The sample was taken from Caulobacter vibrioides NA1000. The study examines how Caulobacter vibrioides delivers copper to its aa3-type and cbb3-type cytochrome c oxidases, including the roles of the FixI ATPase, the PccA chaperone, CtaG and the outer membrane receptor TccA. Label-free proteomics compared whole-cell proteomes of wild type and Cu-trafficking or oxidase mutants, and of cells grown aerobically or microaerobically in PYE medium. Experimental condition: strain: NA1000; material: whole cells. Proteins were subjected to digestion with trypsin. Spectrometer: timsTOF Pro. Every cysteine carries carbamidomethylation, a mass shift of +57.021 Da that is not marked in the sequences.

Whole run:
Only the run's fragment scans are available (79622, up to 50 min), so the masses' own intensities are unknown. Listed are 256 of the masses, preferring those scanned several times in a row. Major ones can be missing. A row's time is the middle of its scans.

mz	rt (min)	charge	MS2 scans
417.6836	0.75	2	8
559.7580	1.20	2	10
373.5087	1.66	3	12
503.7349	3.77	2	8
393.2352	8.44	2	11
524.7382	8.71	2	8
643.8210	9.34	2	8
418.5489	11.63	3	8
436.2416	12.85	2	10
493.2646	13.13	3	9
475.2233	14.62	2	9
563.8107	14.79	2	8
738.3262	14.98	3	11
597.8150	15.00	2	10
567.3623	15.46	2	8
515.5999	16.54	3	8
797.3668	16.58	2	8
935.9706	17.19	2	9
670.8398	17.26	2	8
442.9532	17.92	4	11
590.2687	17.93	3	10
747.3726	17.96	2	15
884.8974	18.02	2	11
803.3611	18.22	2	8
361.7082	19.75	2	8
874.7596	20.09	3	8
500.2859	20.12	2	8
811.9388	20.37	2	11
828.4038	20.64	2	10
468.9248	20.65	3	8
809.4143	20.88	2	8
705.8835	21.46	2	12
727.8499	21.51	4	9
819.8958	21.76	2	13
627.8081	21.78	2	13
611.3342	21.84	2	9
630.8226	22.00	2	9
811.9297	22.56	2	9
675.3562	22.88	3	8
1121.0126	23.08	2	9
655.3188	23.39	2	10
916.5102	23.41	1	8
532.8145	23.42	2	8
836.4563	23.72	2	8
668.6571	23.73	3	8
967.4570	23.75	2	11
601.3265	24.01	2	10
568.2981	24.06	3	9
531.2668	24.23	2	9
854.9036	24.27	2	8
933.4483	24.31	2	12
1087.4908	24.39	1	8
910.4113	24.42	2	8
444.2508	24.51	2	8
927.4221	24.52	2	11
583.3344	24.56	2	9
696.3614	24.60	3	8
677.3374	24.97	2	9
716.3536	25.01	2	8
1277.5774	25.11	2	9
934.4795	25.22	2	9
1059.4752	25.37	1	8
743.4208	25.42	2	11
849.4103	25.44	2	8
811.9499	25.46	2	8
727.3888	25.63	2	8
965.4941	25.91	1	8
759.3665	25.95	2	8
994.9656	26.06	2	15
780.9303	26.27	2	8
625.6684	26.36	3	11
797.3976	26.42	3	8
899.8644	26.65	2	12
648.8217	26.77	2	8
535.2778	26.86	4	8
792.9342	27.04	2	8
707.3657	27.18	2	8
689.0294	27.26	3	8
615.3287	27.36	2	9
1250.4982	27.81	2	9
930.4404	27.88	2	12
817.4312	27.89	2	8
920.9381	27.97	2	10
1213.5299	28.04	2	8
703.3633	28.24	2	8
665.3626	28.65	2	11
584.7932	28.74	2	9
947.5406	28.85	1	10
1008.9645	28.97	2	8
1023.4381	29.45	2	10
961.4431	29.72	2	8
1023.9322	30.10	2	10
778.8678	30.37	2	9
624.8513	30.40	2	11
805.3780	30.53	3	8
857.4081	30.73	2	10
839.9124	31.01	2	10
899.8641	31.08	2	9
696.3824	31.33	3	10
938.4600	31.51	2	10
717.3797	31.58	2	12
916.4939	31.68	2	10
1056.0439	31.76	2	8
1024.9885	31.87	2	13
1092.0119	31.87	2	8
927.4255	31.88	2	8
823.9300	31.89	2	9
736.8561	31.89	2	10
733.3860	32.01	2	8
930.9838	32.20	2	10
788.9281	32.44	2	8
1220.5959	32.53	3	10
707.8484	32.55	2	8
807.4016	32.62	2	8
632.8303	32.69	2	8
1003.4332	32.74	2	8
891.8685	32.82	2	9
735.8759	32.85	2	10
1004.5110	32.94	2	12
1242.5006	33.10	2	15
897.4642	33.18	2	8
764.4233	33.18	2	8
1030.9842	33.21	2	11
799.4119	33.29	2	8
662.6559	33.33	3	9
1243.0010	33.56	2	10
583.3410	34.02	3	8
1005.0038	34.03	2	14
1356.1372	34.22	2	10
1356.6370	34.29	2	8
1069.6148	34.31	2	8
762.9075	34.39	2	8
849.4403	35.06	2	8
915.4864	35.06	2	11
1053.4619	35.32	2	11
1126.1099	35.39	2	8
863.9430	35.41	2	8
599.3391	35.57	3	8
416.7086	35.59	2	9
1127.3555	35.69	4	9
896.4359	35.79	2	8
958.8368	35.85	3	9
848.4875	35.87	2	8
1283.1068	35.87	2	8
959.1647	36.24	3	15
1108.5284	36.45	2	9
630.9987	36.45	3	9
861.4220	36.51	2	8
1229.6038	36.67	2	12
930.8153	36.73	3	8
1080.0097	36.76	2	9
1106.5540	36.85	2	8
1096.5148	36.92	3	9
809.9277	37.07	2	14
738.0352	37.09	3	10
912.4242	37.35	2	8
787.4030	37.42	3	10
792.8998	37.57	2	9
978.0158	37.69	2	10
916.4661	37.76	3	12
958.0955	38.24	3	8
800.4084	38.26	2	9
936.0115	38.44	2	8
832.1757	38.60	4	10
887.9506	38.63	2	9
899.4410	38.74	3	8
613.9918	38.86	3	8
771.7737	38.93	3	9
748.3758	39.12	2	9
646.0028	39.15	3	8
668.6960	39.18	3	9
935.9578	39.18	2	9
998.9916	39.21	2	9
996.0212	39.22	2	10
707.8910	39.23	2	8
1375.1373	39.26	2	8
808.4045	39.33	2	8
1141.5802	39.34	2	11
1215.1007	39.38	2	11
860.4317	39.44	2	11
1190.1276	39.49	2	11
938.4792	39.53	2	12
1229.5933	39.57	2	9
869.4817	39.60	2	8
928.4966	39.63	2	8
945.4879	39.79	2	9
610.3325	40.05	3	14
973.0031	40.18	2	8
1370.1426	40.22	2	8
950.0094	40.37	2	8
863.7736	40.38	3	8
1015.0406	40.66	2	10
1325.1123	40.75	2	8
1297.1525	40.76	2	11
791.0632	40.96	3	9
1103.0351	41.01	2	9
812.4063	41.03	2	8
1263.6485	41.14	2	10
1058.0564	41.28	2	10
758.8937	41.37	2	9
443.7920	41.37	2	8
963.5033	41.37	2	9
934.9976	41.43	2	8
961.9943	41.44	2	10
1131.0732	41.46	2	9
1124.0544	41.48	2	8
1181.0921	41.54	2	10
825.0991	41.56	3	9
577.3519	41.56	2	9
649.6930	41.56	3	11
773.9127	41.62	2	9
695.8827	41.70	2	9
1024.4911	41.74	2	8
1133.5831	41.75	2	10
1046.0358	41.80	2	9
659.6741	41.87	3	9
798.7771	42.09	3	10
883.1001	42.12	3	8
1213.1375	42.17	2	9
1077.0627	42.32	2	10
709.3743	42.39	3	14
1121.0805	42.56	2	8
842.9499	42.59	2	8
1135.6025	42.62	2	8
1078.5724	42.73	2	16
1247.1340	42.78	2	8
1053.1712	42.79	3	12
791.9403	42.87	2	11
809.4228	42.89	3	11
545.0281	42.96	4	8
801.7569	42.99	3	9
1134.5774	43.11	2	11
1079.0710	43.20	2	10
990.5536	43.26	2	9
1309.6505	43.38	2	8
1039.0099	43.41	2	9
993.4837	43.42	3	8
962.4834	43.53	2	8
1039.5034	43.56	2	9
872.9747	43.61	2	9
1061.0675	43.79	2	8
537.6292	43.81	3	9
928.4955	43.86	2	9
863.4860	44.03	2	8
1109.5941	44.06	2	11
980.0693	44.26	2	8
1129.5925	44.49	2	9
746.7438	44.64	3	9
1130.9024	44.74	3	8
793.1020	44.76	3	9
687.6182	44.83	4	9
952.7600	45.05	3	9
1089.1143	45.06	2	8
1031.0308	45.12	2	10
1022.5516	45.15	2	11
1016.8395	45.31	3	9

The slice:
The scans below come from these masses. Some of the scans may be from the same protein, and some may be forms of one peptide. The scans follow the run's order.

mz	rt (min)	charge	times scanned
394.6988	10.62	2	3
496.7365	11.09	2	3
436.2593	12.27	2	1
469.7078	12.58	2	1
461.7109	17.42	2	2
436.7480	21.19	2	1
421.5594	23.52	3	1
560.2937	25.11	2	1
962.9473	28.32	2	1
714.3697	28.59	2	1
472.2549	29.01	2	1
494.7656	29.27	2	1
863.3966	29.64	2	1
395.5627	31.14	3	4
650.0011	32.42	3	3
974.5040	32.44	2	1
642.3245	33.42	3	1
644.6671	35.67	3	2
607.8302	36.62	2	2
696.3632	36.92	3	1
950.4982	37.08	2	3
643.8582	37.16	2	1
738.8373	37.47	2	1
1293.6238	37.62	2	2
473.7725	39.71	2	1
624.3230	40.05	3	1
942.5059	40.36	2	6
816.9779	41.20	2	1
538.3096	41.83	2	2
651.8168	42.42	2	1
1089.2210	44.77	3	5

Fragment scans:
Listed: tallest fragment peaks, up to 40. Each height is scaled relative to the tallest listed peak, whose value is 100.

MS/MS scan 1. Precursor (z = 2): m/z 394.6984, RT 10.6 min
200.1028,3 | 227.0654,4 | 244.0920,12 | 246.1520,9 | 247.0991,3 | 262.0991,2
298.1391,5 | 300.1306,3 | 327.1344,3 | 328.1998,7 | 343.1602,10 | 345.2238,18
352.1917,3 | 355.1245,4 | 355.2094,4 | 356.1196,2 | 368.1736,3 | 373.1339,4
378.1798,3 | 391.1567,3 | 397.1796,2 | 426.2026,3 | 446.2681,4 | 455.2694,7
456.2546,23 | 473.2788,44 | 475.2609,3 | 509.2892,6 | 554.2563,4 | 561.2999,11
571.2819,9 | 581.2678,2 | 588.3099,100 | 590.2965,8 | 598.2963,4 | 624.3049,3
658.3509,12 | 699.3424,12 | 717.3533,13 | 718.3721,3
Proposed sequence: AEDQVAR
ID confidence: secure, 99%
Annotated peaks: 244.0920 internal-DQ; 246.1520 y_2; 328.1998 y_3-NH3; 343.1602 internal-DQV; 345.2238 y_3; 355.1245 internal-EDQ-H2O; 373.1339 internal-EDQ; 455.2694 y_4-H2O; 456.2546 y_4-NH3; 473.2788 y_4; 571.2819 y_5-NH3; 588.3099 y_5; 699.3424 y_6-H2O; 717.3533 y_6

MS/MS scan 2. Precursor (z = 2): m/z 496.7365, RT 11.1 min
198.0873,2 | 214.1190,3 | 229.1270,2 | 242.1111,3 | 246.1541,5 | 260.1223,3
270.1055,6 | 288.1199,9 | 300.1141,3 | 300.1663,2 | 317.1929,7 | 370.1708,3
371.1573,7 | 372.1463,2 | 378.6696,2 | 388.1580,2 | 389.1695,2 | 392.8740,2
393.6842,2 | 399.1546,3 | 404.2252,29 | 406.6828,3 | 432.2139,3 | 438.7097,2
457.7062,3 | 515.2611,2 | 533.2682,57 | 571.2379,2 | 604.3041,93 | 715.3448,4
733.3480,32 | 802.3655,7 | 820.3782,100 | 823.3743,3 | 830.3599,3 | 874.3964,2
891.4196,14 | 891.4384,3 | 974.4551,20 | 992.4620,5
Proposed sequence: TASEAESAAR
ID confidence: secure, 99%
Annotated peaks: 229.1270 y_2-NH3; 242.1111 b_3-H2O; 246.1541 y_2; 260.1223 b_3; 288.1199 internal-ASE; 300.1663 y_3-NH3; 317.1929 y_3; 371.1573 b_4-H2O; 389.1695 b_4; 404.2252 y_4; 515.2611 y_5-H2O; 533.2682 y_5; 571.2379 b_6-H2O; 604.3041 y_6; 733.3480 y_7; 802.3655 y_8-H2O; 820.3782 y_8; 874.3964 y_9-NH3; 891.4196 y_9; 992.4620 prec

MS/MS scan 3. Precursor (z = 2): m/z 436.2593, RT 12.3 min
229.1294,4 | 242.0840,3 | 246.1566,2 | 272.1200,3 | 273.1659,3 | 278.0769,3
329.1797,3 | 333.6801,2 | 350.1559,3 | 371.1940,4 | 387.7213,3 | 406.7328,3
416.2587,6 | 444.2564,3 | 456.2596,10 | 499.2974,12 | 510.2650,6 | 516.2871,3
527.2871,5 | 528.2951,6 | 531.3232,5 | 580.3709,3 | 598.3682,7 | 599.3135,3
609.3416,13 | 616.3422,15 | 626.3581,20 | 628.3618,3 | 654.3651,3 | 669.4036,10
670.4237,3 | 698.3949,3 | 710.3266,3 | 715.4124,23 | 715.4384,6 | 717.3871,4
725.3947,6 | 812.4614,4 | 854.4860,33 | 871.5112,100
Proposed sequence: RVAEAVAR
ID confidence: secure, 99%
Annotated peaks: 229.1294 y_2-NH3; 246.1566 y_2; 371.1940 internal-VAEA; 416.2587 y_4; 456.2596 b_4; 499.2974 a_5; 510.2650 b_5-NH3; 527.2871 b_5; 598.3682 a_6; 599.3135 y_6-NH3; 609.3416 b_6-NH3; 616.3422 y_6; 626.3581 b_6; 698.3949 y_7-NH3; 715.4124 y_7; 871.5112 prec

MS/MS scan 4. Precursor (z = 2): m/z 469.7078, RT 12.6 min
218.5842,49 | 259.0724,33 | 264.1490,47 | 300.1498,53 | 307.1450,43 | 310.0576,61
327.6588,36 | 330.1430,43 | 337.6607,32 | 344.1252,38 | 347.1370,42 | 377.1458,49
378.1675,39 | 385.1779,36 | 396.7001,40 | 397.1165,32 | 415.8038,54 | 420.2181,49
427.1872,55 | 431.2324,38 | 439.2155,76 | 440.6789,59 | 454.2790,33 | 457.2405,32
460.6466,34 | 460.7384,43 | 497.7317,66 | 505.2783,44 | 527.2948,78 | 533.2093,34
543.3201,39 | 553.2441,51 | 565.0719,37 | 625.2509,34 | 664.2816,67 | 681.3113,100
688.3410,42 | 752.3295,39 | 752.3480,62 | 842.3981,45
Proposed sequence: DAAQM(+15.99)VCK
ID confidence: secure, 99%
Annotated peaks: 307.1450 y_2; 533.2093 b_5; 553.2441 y_4; 664.2816 y_5-NH3; 681.3113 y_5; 752.3480 y_6

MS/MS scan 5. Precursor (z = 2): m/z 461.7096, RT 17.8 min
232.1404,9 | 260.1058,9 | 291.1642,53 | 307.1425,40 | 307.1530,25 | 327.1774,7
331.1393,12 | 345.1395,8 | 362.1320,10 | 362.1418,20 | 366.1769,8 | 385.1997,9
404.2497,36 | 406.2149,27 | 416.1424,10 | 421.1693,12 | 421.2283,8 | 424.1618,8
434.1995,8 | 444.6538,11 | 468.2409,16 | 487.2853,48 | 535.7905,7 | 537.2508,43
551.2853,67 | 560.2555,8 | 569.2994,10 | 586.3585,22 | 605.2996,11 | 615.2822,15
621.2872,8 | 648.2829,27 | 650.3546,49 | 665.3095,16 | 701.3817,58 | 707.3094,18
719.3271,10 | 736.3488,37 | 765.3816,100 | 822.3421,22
Relative to scan 4, this peptide measures about 16.00 Da lighter. Shared peaks include that scan's y_2. Moved by the same mass: scan 4's y_4 to 537.2508, y_5 to 665.3095, y_6 to 736.3488.
Proposed sequence: DAAQMVCK
ID confidence: secure, 99%
Annotated peaks: 307.1425 y_2; 406.2149 y_3; 537.2508 y_4; 648.2829 y_5-NH3; 665.3095 y_5; 719.3271 y_6-NH3; 736.3488 y_6

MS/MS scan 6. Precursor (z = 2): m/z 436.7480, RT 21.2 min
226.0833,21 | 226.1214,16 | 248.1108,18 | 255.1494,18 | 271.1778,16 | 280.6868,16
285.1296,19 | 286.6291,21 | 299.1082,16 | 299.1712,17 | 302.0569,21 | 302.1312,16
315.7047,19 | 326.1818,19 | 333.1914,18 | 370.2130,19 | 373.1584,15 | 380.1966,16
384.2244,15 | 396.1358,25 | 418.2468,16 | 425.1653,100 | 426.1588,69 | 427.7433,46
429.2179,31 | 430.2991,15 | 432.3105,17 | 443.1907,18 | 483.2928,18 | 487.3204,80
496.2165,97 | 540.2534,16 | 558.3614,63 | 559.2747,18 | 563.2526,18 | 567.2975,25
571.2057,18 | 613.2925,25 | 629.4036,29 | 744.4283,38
Proposed sequence: QDAAGAVIK
ID confidence: secure, 99%
Annotated peaks: 226.0833 b_2-H2O; 299.1712 internal-AGAV; 426.1588 b_5-NH3; 427.7433 prec-H2O++; 430.2991 y_4; 443.1907 b_5; 487.3204 y_5; 496.2165 b_6-H2O; 558.3614 y_6; 613.2925 b_7; 629.4036 y_7; 744.4283 y_8

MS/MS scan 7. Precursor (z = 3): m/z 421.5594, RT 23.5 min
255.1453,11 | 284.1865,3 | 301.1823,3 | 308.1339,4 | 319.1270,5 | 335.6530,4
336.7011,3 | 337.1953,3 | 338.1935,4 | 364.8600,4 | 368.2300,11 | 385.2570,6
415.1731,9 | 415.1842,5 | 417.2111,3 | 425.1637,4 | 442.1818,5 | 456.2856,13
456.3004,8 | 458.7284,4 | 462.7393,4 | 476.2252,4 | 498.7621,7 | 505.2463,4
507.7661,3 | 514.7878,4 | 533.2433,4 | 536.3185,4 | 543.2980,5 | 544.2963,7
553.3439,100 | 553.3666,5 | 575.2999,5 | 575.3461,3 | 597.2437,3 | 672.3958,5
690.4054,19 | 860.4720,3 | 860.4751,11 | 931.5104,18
Proposed sequence: LGPASM(+15.99)HPALPR
ID confidence: secure, 99%
Annotated peaks: 255.1453 y_2-NH3; 337.1953 y_6-NH3++; 364.8600 y_10+++; 368.2300 y_3-NH3; 385.2570 y_3; 456.2856 y_4; 462.7393 y_8++; 536.3185 y_5-NH3; 543.2980 y_11-CH4SO++; 553.3439 y_5; 575.2999 y_11++; 690.4054 y_6; 860.4751 y_8-CH4SO; 931.5104 y_9-CH4SO

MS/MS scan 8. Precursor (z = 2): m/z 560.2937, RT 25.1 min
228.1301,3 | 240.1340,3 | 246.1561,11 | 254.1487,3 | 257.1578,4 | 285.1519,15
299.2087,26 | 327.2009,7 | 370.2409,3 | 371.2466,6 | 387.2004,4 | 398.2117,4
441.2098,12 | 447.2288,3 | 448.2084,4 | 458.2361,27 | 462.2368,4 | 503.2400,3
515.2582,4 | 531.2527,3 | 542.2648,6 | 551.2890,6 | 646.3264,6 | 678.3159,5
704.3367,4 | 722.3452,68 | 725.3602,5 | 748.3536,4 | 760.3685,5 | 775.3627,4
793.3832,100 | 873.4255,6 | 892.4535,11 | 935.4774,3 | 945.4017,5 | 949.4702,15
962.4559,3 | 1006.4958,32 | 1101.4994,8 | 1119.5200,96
Proposed sequence: IGGVAYTPDAR
ID confidence: secure, 99%
Annotated peaks: 246.1561 y_2; 299.2087 a_4; 327.2009 b_4; 441.2098 y_4-NH3; 458.2361 y_4; 551.2890 prec-H2O++; 704.3367 y_6-H2O; 722.3452 y_6; 793.3832 y_7; 892.4535 y_8; 949.4702 y_9; 1006.4958 y_10

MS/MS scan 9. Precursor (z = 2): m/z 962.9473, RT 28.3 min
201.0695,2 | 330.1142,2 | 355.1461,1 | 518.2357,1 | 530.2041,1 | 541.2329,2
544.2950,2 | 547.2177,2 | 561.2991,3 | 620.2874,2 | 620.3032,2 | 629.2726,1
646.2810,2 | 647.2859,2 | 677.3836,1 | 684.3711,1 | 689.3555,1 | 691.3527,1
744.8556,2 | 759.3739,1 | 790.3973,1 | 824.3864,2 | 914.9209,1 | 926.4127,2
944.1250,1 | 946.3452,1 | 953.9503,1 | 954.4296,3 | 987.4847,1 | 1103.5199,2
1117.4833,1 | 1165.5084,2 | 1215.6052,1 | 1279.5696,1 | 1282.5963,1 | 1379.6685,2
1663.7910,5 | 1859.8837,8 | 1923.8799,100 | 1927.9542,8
Proposed sequence: not identified
Several fragments fit a peptide of similar m/z: EMSAQVLDNM(+15.99)DIEKER [z=2] - 547.2177 b_5; 561.2991 y_4; 759.3739 b_7; 1165.5084 y_9; 1663.7910 y_14

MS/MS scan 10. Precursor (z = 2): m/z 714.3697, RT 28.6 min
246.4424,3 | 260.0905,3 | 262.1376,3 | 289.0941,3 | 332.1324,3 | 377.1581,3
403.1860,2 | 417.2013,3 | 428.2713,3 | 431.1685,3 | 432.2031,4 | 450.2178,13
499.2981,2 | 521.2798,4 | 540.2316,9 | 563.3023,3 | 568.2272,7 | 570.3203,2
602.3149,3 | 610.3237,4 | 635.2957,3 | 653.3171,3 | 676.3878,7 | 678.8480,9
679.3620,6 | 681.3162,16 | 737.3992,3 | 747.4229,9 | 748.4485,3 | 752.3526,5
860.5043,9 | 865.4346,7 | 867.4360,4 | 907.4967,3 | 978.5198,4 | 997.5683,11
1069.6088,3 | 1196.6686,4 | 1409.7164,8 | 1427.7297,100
Proposed sequence: ACGAAHLALISTDK
ID confidence: secure, 99%
Annotated peaks: 262.1376 y_2; 289.0941 b_3; 431.1685 b_5; 432.2031 y_4-H2O; 450.2178 y_4; 540.2316 a_6; 563.3023 y_5; 568.2272 b_6; 570.3203 y_11++; 653.3171 a_7; 676.3878 y_6; 678.8480 y_13++; 681.3162 b_7; 747.4229 y_7; 752.3526 b_8; 860.5043 y_8; 865.4346 b_9; 978.5198 b_10; 997.5683 y_9; 1196.6686 y_12; 1427.7297 prec

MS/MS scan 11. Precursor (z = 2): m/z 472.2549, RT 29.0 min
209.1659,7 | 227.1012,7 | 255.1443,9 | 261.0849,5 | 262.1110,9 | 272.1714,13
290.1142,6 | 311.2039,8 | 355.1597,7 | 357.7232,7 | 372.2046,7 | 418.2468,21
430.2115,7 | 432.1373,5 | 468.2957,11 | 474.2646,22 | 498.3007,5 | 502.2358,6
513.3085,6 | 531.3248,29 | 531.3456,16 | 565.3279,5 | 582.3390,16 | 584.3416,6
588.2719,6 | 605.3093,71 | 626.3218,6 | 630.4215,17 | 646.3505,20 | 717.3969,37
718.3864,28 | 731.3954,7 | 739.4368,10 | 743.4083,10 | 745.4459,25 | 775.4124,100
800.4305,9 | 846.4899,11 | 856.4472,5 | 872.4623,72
Proposed sequence: APGIMEAVR
ID confidence: secure, 99%
Annotated peaks: 474.2646 y_4; 588.2719 y_5-NH3; 605.3093 y_5; 718.3864 y_6; 775.4124 y_7; 872.4623 y_8

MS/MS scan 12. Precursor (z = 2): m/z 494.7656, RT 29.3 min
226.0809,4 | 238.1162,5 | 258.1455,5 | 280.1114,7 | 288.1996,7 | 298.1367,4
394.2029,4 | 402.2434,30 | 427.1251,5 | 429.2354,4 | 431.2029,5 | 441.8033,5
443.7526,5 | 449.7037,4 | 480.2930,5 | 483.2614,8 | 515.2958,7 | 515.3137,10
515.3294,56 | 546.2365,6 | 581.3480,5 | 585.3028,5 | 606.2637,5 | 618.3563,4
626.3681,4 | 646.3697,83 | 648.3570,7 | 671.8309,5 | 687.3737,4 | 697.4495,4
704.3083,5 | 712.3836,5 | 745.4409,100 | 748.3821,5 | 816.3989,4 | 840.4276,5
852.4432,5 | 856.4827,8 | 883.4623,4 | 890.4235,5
Proposed sequence: DQVMLQVR
ID confidence: secure, 99%
Annotated peaks: 226.0809 b_2-H2O; 402.2434 y_3; 515.3294 y_4; 646.3697 y_5; 745.4409 y_6; 856.4827 y_7-NH3

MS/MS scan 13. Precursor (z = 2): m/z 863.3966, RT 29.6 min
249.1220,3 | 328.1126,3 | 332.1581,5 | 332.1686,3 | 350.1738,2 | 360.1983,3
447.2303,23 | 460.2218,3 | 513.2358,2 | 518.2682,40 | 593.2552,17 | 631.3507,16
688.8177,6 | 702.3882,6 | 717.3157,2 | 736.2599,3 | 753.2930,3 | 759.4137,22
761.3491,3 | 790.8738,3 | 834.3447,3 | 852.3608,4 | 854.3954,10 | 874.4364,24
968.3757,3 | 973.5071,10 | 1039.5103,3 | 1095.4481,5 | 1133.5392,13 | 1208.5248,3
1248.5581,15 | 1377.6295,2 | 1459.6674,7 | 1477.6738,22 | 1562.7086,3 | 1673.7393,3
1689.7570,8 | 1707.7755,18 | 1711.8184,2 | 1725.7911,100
Proposed sequence: FTTQDCVDGAIASANR
ID confidence: secure, 99%
Annotated peaks: 249.1220 b_2; 332.1581 b_3-H2O; 350.1738 b_3; 360.1983 y_3; 447.2303 y_4; 460.2218 b_4-H2O; 518.2682 y_5; 593.2552 b_5; 631.3507 y_6; 688.8177 y_13++; 702.3882 y_7; 736.2599 b_6-NH3; 753.2930 b_6; 759.4137 y_8; 834.3447 b_7-H2O; 852.3608 b_7; 854.3954 prec-H2O++; 874.4364 y_9; 973.5071 y_10; 1095.4481 b_10; 1133.5392 y_11; 1208.5248 b_11; 1248.5581 y_12; 1459.6674 y_14-H2O; 1477.6738 y_14; 1725.7911 prec

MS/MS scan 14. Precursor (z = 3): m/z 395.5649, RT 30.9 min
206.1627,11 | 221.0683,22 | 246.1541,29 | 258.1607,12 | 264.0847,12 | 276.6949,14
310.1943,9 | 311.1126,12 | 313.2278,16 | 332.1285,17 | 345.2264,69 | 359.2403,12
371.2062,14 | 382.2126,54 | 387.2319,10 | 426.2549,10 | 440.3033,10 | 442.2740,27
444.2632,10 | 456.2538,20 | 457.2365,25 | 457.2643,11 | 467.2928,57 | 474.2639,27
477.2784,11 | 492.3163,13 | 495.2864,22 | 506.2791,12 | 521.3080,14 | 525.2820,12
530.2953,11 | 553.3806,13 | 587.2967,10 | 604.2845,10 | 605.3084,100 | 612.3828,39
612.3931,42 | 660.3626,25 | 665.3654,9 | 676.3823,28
Proposed sequence: LKAPGIMEAVR
ID confidence: secure, 99%
Annotated peaks: 313.2278 b_3; 332.1285 internal-MEA; 345.2264 y_3; 456.2538 b_9++; 457.2365 y_4-NH3; 467.2928 b_5; 474.2639 y_4; 587.2967 y_5-H2O; 605.3084 y_5

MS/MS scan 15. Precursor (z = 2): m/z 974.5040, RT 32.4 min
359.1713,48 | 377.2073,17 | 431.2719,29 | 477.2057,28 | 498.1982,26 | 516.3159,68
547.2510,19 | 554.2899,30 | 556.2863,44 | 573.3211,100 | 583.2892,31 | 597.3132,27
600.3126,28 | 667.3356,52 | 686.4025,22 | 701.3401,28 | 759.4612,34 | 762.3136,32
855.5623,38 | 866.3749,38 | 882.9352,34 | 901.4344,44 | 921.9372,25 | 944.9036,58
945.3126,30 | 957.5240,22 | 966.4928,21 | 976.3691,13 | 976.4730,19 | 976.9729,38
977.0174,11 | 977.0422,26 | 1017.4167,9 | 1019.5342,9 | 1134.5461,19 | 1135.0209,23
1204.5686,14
Proposed sequence: IGGPFQLTDM(+15.99)NGKPVTEK
ID confidence: probable, 90%
Annotated peaks: 359.1713 internal-GGPF; 377.2073 y_3; 573.3211 y_5; 583.2892 b_6-NH3; 600.3126 b_6; 901.4344 b_17++; 1019.5342 y_9; 1134.5461 y_10

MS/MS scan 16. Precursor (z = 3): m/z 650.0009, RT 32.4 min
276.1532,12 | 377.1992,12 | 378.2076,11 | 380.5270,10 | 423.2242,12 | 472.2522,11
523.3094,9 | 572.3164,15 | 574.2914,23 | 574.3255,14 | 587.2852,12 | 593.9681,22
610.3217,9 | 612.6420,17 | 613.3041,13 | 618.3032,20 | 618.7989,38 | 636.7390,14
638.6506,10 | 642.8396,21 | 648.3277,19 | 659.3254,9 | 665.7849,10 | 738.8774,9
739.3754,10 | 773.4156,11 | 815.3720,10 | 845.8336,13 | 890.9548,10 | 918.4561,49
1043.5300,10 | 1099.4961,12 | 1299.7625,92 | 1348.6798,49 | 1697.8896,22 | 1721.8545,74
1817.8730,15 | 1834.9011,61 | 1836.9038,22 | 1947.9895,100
Proposed sequence: IGGPFQLTDM(+15.99)NGKPVTEK
ID confidence: probable, 90%
Annotated peaks: 276.1532 y_2; 377.1992 y_3; 472.2522 b_5; 574.2914 y_15+++; 618.3032 y_11++; 738.8774 y_13++; 739.3754 y_13++ 13C; 1348.6798 y_12; 1817.8730 y_17-NH3; 1834.9011 y_17; 1947.9895 prec

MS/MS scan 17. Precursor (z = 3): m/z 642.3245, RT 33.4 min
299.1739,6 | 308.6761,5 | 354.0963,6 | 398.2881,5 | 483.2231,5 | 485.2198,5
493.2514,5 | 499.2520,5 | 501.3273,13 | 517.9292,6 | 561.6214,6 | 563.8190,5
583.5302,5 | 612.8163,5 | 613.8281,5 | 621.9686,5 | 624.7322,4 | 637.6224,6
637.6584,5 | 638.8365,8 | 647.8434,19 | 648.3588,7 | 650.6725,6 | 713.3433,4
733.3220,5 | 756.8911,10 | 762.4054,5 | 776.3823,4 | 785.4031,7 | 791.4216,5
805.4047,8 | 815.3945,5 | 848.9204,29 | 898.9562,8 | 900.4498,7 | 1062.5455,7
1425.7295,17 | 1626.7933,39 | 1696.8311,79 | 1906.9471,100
Proposed sequence: QVAGGSMATTLEYDGLRR
ID confidence: probable, 90%
Annotated peaks: 299.1739 b_3; 308.6761 y_5++; 483.2231 b_6-NH3; 501.3273 y_4; 638.8365 y_11-H2O++; 647.8434 y_11++; 756.8911 y_13++; 762.4054 y_6-NH3; 776.3823 y_14-H2O++; 785.4031 y_14++; 805.4047 y_15-NH3++; 898.9562 y_17++; 1425.7295 y_12; 1626.7933 y_15

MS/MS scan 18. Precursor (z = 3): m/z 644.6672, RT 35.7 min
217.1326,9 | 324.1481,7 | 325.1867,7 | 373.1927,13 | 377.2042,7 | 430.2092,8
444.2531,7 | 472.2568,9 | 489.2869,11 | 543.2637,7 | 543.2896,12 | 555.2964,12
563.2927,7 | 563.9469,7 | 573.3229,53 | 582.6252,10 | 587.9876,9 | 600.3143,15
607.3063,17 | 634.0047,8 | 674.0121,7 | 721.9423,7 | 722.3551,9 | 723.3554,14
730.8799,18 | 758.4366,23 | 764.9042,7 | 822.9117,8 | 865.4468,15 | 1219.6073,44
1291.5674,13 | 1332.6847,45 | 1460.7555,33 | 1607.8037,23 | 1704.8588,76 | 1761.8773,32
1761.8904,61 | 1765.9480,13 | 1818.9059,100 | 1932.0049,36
Against scan 16, this peptide measures about 16.00 Da lighter. Shared peaks include scan 16's b_5 and y_3. Moved by the same mass, divided by the ion's charge: that scan's y_12 to 1332.6847, y_13++ to 730.8799, y_17 to 1818.9059.
Proposed sequence: IGGPFQLTDMNGKPVTEK
ID confidence: secure, 99%
Annotated peaks: 325.1867 b_4; 377.2042 y_3; 430.2092 internal-GPFQ; 472.2568 b_5; 573.3229 y_5; 600.3143 b_6; 722.3551 y_13-NH3++; 730.8799 y_13++; 758.4366 y_7; 1219.6073 y_11; 1332.6847 y_12; 1460.7555 y_13; 1607.8037 y_14; 1704.8588 y_15; 1761.8904 y_16; 1818.9059 y_17

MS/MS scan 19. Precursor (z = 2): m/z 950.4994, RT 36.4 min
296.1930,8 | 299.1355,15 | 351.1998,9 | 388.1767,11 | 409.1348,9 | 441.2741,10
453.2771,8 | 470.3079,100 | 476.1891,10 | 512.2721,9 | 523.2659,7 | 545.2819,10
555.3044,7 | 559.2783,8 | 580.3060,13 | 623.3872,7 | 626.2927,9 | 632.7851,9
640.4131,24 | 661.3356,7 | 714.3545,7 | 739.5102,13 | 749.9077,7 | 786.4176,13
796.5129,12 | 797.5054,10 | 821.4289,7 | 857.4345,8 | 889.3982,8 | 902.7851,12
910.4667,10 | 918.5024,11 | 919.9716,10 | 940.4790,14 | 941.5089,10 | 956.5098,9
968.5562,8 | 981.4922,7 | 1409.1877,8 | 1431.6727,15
Proposed sequence: SQTAGLQVM(+15.99)GDGVAVPVVR
ID confidence: probable, 90%
Annotated peaks: 299.1355 b_3-H2O; 388.1767 b_4; 453.2771 y_4-NH3; 470.3079 y_4; 623.3872 y_6-NH3; 640.4131 y_6; 796.5129 y_8; 918.5024 prec-CH4SO++; 941.5089 prec-H2O++; 968.5562 y_10

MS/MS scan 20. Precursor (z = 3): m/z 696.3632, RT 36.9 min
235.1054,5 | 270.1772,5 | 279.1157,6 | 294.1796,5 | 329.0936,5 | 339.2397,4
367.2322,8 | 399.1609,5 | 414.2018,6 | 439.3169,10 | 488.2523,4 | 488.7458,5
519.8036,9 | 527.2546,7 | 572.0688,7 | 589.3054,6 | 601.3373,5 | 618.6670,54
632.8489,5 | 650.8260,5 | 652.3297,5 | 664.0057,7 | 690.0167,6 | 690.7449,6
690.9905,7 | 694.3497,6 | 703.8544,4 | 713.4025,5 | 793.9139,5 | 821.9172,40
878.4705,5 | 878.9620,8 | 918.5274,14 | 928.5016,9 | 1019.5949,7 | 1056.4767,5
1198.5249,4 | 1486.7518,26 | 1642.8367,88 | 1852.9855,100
Proposed sequence: YAPIGVVSPLDRETGDELR
ID confidence: probable, 90%
Annotated peaks: 235.1054 b_2; 488.2523 y_8++; 589.3054 y_5; 601.3373 b_6; 650.8260 y_11++; 694.3497 y_12++; 821.9172 y_15++; 878.4705 y_16++; 1486.7518 y_13; 1642.8367 y_15; 1852.9855 y_17

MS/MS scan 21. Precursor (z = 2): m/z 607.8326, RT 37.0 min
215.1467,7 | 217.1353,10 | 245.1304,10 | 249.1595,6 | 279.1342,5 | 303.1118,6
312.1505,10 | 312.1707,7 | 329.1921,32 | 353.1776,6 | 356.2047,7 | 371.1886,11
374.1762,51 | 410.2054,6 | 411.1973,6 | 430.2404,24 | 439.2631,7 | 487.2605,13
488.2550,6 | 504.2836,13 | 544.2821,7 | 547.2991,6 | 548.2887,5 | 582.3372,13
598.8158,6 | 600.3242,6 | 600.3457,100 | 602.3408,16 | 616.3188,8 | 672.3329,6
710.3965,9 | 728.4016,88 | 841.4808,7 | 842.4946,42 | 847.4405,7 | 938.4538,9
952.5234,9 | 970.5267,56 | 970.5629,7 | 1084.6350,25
Proposed sequence: MIELQGLTPGR
ID confidence: secure, 99%
Annotated peaks: 217.1353 a_2; 245.1304 b_2; 312.1707 y_3-NH3; 329.1921 y_3; 353.1776 internal-ELQ-H2O; 371.1886 internal-ELQ; 374.1762 b_3; 430.2404 y_4; 487.2605 b_4; 582.3372 y_6-H2O; 598.8158 prec-H2O++; 600.3457 y_6; 672.3329 b_6; 710.3965 y_7-H2O; 728.4016 y_7; 841.4808 y_8; 952.5234 y_9-H2O; 970.5267 y_9

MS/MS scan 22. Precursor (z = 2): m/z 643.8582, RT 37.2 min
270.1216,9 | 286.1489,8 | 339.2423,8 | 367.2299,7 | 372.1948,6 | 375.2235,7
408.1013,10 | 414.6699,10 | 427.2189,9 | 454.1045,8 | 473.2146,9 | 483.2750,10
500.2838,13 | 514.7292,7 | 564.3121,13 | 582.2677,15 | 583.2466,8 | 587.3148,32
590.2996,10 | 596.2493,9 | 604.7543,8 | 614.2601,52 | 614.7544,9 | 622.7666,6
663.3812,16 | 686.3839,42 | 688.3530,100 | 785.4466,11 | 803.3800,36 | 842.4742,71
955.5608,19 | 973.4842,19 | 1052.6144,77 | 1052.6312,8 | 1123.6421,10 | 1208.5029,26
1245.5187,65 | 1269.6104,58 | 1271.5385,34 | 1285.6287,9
Relative to scan 20, the neutral mass is about 800.37 Da lighter. Shifted by that mass: scan 20's y_13 to 686.3839 (y_6 here), y_15 to 842.4742 (y_8 here), y_17 to 1052.6144 (y_10 here).
Proposed sequence: YAPIGVVSPLDR
ID confidence: secure, 99%
Annotated peaks: 500.2838 y_4; 587.3148 y_5; 686.3839 y_6; 785.4466 y_7; 842.4742 y_8; 955.5608 y_9; 1052.6144 y_10; 1123.6421 y_11

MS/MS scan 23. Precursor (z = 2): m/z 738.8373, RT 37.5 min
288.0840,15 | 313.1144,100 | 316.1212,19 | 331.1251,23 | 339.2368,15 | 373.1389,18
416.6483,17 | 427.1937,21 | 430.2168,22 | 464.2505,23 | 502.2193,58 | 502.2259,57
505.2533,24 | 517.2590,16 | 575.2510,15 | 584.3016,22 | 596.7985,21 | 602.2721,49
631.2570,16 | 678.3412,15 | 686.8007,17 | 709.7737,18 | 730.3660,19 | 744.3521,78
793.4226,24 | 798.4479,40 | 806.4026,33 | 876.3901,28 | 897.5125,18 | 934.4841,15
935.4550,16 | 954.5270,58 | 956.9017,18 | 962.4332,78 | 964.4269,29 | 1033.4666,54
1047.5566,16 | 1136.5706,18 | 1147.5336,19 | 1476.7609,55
Proposed sequence: NTDLASMLEPDDR
ID confidence: secure, 99%
Annotated peaks: 313.1144 b_3-H2O; 331.1251 b_3; 502.2259 y_4; 602.2721 b_6; 631.2570 y_5; 744.3521 y_6; 962.4332 y_8; 1033.4666 y_9

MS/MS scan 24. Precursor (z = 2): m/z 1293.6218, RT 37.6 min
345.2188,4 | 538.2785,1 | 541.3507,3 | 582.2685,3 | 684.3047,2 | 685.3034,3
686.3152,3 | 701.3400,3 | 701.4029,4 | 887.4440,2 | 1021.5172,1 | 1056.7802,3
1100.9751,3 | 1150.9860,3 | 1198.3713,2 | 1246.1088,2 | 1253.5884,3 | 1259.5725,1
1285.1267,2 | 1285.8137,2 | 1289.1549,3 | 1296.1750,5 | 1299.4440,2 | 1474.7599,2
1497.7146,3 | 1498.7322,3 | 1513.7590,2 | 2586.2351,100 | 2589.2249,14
Proposed sequence: QPVM(+15.99)QTPCTGPGWTAGSLCPVVAR
ID confidence: uncertain, 60%
Annotated peaks: 345.2188 y_3; 541.3507 y_5; 582.2685 b_5-H2O; 684.3047 b_6-NH3; 701.3400 b_6; 1285.1267 prec-NH3++; 2586.2351 prec

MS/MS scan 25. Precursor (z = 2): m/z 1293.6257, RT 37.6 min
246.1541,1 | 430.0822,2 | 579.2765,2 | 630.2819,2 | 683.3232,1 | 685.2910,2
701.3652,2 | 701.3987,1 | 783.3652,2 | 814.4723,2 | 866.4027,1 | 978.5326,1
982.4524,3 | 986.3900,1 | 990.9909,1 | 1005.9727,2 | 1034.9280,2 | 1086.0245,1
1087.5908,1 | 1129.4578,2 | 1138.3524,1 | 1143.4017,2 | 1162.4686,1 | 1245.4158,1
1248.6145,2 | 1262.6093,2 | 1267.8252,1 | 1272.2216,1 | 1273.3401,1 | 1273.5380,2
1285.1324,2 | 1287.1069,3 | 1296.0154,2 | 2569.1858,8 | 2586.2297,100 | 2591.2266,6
Proposed sequence: QPVM(+15.99)QTPCTGPGWTAGSLCPVVAR
ID confidence: uncertain, 60%
Annotated peaks: 246.1541 y_2; 683.3232 b_6-H2O; 701.3652 y_6; 814.4723 y_7; 2586.2297 prec

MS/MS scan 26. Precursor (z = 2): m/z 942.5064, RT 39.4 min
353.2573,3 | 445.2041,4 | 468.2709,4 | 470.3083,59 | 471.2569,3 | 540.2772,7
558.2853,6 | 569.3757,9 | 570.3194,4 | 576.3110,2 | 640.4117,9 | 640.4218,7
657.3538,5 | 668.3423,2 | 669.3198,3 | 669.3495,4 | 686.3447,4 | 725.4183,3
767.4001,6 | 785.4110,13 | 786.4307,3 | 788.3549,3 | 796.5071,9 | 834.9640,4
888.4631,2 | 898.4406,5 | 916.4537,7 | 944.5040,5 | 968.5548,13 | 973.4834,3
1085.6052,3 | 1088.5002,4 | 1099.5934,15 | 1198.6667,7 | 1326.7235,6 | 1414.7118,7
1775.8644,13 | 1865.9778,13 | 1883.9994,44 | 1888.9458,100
Relative to scan 19, this peptide measures about 15.99 Da lighter. The peaks in common include scan 19's y_4, y_6, y_8 and y_10.
Proposed sequence: SQTAGLQVMGDGVAVPVVR
ID confidence: secure, 99%
Annotated peaks: 445.2041 b_5; 470.3083 y_4; 540.2772 b_6-H2O; 558.2853 b_6; 569.3757 y_5; 640.4117 y_6; 668.3423 b_7-H2O; 669.3198 b_7-NH3; 686.3447 b_7; 767.4001 b_8-H2O; 785.4110 b_8; 796.5071 y_8; 834.9640 y_17++; 888.4631 a_9; 898.4406 b_9-H2O; 916.4537 b_9; 968.5548 y_10; 973.4834 b_10; 1088.5002 b_11; 1099.5934 y_11; 1198.6667 y_12; 1326.7235 y_13; 1414.7118 b_15; 1883.9994 prec

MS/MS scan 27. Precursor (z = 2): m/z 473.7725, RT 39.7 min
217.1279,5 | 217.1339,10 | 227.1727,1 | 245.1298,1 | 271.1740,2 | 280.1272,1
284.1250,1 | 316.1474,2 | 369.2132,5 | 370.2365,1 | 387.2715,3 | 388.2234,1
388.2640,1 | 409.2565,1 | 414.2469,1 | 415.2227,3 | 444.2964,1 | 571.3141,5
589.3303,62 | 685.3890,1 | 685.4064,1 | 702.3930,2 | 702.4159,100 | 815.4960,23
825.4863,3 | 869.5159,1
Proposed sequence: MLLDSVLR
ID confidence: secure, 99%
Annotated peaks: 217.1339 a_2; 245.1298 b_2; 271.1740 y_2-NH3; 316.1474 internal-LDS; 387.2715 y_3; 571.3141 y_5-H2O; 589.3303 y_5; 685.3890 y_6-NH3; 702.4159 y_6; 815.4960 y_7

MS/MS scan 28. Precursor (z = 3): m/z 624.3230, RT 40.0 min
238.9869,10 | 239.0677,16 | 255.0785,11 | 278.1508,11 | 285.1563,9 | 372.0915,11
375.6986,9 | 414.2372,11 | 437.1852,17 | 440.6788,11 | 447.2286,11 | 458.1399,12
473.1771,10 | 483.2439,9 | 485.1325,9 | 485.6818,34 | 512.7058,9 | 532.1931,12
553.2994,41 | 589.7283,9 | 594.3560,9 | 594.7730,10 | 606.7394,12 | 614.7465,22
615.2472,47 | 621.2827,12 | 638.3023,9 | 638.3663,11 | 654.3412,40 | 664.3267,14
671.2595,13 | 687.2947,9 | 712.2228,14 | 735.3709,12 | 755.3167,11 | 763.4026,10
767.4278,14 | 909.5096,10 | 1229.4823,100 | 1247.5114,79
Proposed sequence: ASYGELAQAAAALTPPDPK
ID confidence: probable, 90%
Annotated peaks: 375.6986 y_7-NH3++; 553.2994 y_5; 621.2827 b_6; 654.3412 y_6; 767.4278 y_7; 909.5096 y_9

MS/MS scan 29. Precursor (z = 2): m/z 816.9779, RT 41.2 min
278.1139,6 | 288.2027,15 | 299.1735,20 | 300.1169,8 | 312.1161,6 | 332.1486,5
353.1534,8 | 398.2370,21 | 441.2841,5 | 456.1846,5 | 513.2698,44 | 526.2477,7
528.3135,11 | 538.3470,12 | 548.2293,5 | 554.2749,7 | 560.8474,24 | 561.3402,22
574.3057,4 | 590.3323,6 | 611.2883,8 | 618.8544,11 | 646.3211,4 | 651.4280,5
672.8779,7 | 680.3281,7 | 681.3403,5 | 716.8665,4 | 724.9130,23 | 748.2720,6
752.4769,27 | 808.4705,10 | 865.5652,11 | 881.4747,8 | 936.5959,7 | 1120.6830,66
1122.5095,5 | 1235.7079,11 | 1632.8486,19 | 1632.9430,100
Proposed sequence: ALNVDPSAITIHLIR
ID confidence: secure, 99%
Annotated peaks: 288.2027 y_2; 299.1735 b_3; 300.1169 internal-DPS; 398.2370 b_4; 513.2698 b_5; 538.3470 y_4; 560.8474 y_10++; 651.4280 y_5; 680.3281 b_7-NH3; 724.9130 y_13++; 752.4769 y_6; 808.4705 prec-NH3++; 865.5652 y_7; 881.4747 b_9; 936.5959 y_8; 1120.6830 y_10; 1235.7079 y_11; 1632.9430 prec

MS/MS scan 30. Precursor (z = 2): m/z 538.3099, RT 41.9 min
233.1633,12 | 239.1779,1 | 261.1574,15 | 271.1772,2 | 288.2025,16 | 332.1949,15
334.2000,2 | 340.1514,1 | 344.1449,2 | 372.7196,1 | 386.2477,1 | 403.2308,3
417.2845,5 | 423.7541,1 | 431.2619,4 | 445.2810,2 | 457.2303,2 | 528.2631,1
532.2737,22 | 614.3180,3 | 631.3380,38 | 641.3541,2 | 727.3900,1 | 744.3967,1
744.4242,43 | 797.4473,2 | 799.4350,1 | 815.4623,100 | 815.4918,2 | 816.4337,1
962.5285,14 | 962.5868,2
Proposed sequence: LFALVEDLR
ID confidence: secure, 99%
Annotated peaks: 233.1633 a_2; 261.1574 b_2; 271.1772 y_2-NH3; 288.2025 y_2; 332.1949 b_3; 344.1449 internal-VED; 372.7196 y_6++; 403.2308 y_3; 417.2845 a_4; 431.2619 internal-FALV; 445.2810 b_4; 457.2303 internal-LVED; 532.2737 y_4; 614.3180 y_5-NH3; 631.3380 y_5; 727.3900 y_6-NH3; 744.4242 y_6; 797.4473 y_7-H2O; 815.4623 y_7; 962.5285 y_8

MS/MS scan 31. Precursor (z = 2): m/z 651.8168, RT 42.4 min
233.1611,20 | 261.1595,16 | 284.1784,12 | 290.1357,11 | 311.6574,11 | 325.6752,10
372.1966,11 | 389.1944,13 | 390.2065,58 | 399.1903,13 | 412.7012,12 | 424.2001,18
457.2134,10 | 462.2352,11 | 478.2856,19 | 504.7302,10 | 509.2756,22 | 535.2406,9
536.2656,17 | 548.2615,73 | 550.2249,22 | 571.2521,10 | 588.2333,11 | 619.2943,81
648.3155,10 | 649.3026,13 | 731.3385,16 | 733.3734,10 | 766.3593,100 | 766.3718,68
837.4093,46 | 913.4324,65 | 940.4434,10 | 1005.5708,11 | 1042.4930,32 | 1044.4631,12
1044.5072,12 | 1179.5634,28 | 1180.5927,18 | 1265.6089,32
Proposed sequence: FLEFFAGGGMAR
ID confidence: probable, 90%
Annotated peaks: 233.1611 a_2; 261.1595 b_2; 372.1966 b_3-H2O; 390.2065 b_3; 457.2134 y_9++; 548.2615 y_6; 619.2943 y_7; 766.3718 y_8; 913.4324 y_9; 1042.4930 y_10

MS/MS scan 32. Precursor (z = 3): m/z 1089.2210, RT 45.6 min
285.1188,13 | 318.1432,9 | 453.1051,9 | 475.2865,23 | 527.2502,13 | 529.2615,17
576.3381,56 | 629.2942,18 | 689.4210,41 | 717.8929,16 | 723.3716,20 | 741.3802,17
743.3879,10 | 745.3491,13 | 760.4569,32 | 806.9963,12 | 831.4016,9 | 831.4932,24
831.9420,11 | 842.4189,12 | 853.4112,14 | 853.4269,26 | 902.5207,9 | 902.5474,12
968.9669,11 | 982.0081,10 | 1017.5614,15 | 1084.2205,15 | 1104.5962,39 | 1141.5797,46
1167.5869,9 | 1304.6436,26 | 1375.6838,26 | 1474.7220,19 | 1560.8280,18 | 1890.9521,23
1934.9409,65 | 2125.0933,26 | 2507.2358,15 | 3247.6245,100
Proposed sequence: APDAATTLTLDAYATQTQTGGLSDAAALTNTLK
ID confidence: secure, 99%
Annotated peaks: 475.2865 y_4; 527.2502 b_6; 576.3381 y_5; 689.4210 y_6; 723.3716 b_8-H2O; 741.3802 b_8; 760.4569 y_7; 831.4932 y_8; 842.4189 b_9; 902.5207 y_9; 1017.5614 y_10; 1104.5962 y_11; 1141.5797 b_12; 1304.6436 b_13; 1375.6838 b_14; 1560.8280 y_16; 1890.9521 y_19; 1934.9409 b_19; 2125.0933 y_21; 2507.2358 y_25-H2O

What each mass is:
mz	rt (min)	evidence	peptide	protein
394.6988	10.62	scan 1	AEDQVAR	cpaC
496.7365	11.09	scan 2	TASEAESAAR	cpaC
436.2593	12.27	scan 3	RVAEAVAR	UDP-N-acetylglucosamine 4,6-dehydratase/UDP-D-quinovosamine 4-dehydrogenase (A0A0H3CEK5)
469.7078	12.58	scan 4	DAAQM(+15.99)VCK	UrcA family protein (A0A0H3IA78)
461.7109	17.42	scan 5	DAAQMVCK	UrcA family protein (A0A0H3IA78)
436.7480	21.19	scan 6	QDAAGAVIK	SCO1/SenC family protein (A0A0H3CC20)
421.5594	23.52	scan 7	LGPASM(+15.99)HPALPR	UDP-N-acetylglucosamine 4,6-dehydratase/UDP-D-quinovosamine 4-dehydrogenase (A0A0H3CEK5)
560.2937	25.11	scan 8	IGGVAYTPDAR	Metal-dependent hydrolase (A0A0H3C7N9)
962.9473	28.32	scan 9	unknown	-
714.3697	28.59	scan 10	ACGAAHLALISTDK	UDP-N-acetylglucosamine 4,6-dehydratase/UDP-D-quinovosamine 4-dehydrogenase (A0A0H3CEK5)
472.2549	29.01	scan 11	APGIMEAVR	UDP-N-acetylglucosamine 4,6-dehydratase/UDP-D-quinovosamine 4-dehydrogenase (A0A0H3CEK5)
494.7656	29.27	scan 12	DQVMLQVR	cpaC
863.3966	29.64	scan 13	FTTQDCVDGAIASANR	UrcA family protein (A0A0H3IA78)
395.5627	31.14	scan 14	LKAPGIMEAVR	UDP-N-acetylglucosamine 4,6-dehydratase/UDP-D-quinovosamine 4-dehydrogenase (A0A0H3CEK5)
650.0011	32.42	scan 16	IGGPFQLTDM(+15.99)NGKPVTEK	SCO1/SenC family protein (A0A0H3CC20)
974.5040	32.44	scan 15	IGGPFQLTDM(+15.99)NGKPVTEK	SCO1/SenC family protein (A0A0H3CC20)
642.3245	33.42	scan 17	QVAGGSMATTLEYDGLRR	Membrane-bound aldehyde dehydrogenase, large subunit (A0A0H3CA84)
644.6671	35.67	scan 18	IGGPFQLTDMNGKPVTEK	SCO1/SenC family protein (A0A0H3CC20)
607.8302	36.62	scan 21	MIELQGLTPGR	UDP-N-acetylglucosamine 4,6-dehydratase/UDP-D-quinovosamine 4-dehydrogenase (A0A0H3CEK5)
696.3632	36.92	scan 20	YAPIGVVSPLDRETGDELR	UDP-N-acetylglucosamine 4,6-dehydratase/UDP-D-quinovosamine 4-dehydrogenase (A0A0H3CEK5)
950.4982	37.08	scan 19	SQTAGLQVM(+15.99)GDGVAVPVVR	DNA (cytosine-5-)-methyltransferase (A0A0H3CFS9)
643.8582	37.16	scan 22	YAPIGVVSPLDR	UDP-N-acetylglucosamine 4,6-dehydratase/UDP-D-quinovosamine 4-dehydrogenase (A0A0H3CEK5)
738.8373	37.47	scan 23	NTDLASMLEPDDR	DNA (cytosine-5-)-methyltransferase (A0A0H3CFS9)
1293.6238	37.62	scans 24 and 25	QPVM(+15.99)QTPCTGPGWTAGSLCPVVAR (uncertain)	cpaC, if the peptide is right
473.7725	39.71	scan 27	MLLDSVLR	UDP-N-acetylglucosamine 4,6-dehydratase/UDP-D-quinovosamine 4-dehydrogenase (A0A0H3CEK5)
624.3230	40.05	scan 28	ASYGELAQAAAALTPPDPK	Membrane-bound aldehyde dehydrogenase, large subunit (A0A0H3CA84)
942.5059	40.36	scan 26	SQTAGLQVMGDGVAVPVVR	DNA (cytosine-5-)-methyltransferase (A0A0H3CFS9)
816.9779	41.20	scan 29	ALNVDPSAITIHLIR	Membrane-bound aldehyde dehydrogenase, large subunit (A0A0H3CA84)
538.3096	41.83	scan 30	LFALVEDLR	UDP-N-acetylglucosamine 4,6-dehydratase/UDP-D-quinovosamine 4-dehydrogenase (A0A0H3CEK5)
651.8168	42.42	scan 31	FLEFFAGGGMAR	DNA (cytosine-5-)-methyltransferase (A0A0H3CFS9)
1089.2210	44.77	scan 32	APDAATTLTLDAYATQTQTGGLSDAAALTNTLK	rsaA

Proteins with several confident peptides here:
- Scans 1, 2 and 12: 3 peptides of Outer membrane pilus secretion channel CpaC (cpaC, A0A0H3CC36). These scans cover residues 70-76, 191-200 and 222-229 of its 560 residues. Scans 24 and 25 may belong here too.
- Scans 3, 7, 10, 11, 14, 20, 21, 22, 27 and 30: 10 peptides of UDP-N-acetylglucosamine 4,6-dehydratase/UDP-D-quinovosamine 4-dehydrogenase (CCNA_03316, A0A0H3CEK5). These scans cover residues 124-143, 167-185, 399-412, 425-432, 527-537, 565-575 and 606-614 of its 627 residues.
- Scans 4, 5 and 13: 2 peptides of UrcA family protein (CCNA_03896, A0A0H3IA78). These scans cover residues 59-74 and 115-122 of its 155 residues.
- Scans 6, 15, 16 and 18: 2 peptides of SCO1/SenC family protein (CCNA_03618, A0A0H3CC20). These scans cover residues 25-51 of its 190 residues.
- Scans 17, 28 and 29: 3 peptides of Membrane-bound aldehyde dehydrogenase, large subunit (CCNA_02352, A0A0H3CA84). These scans cover residues 102-119, 159-177 and 380-394 of its 724 residues.
- Scans 19, 23, 26 and 31: 3 peptides of DNA (cytosine-5-)-methyltransferase (CCNA_03741, A0A0H3CFS9). These scans cover residues 9-20, 218-230 and 335-353 of its 374 residues.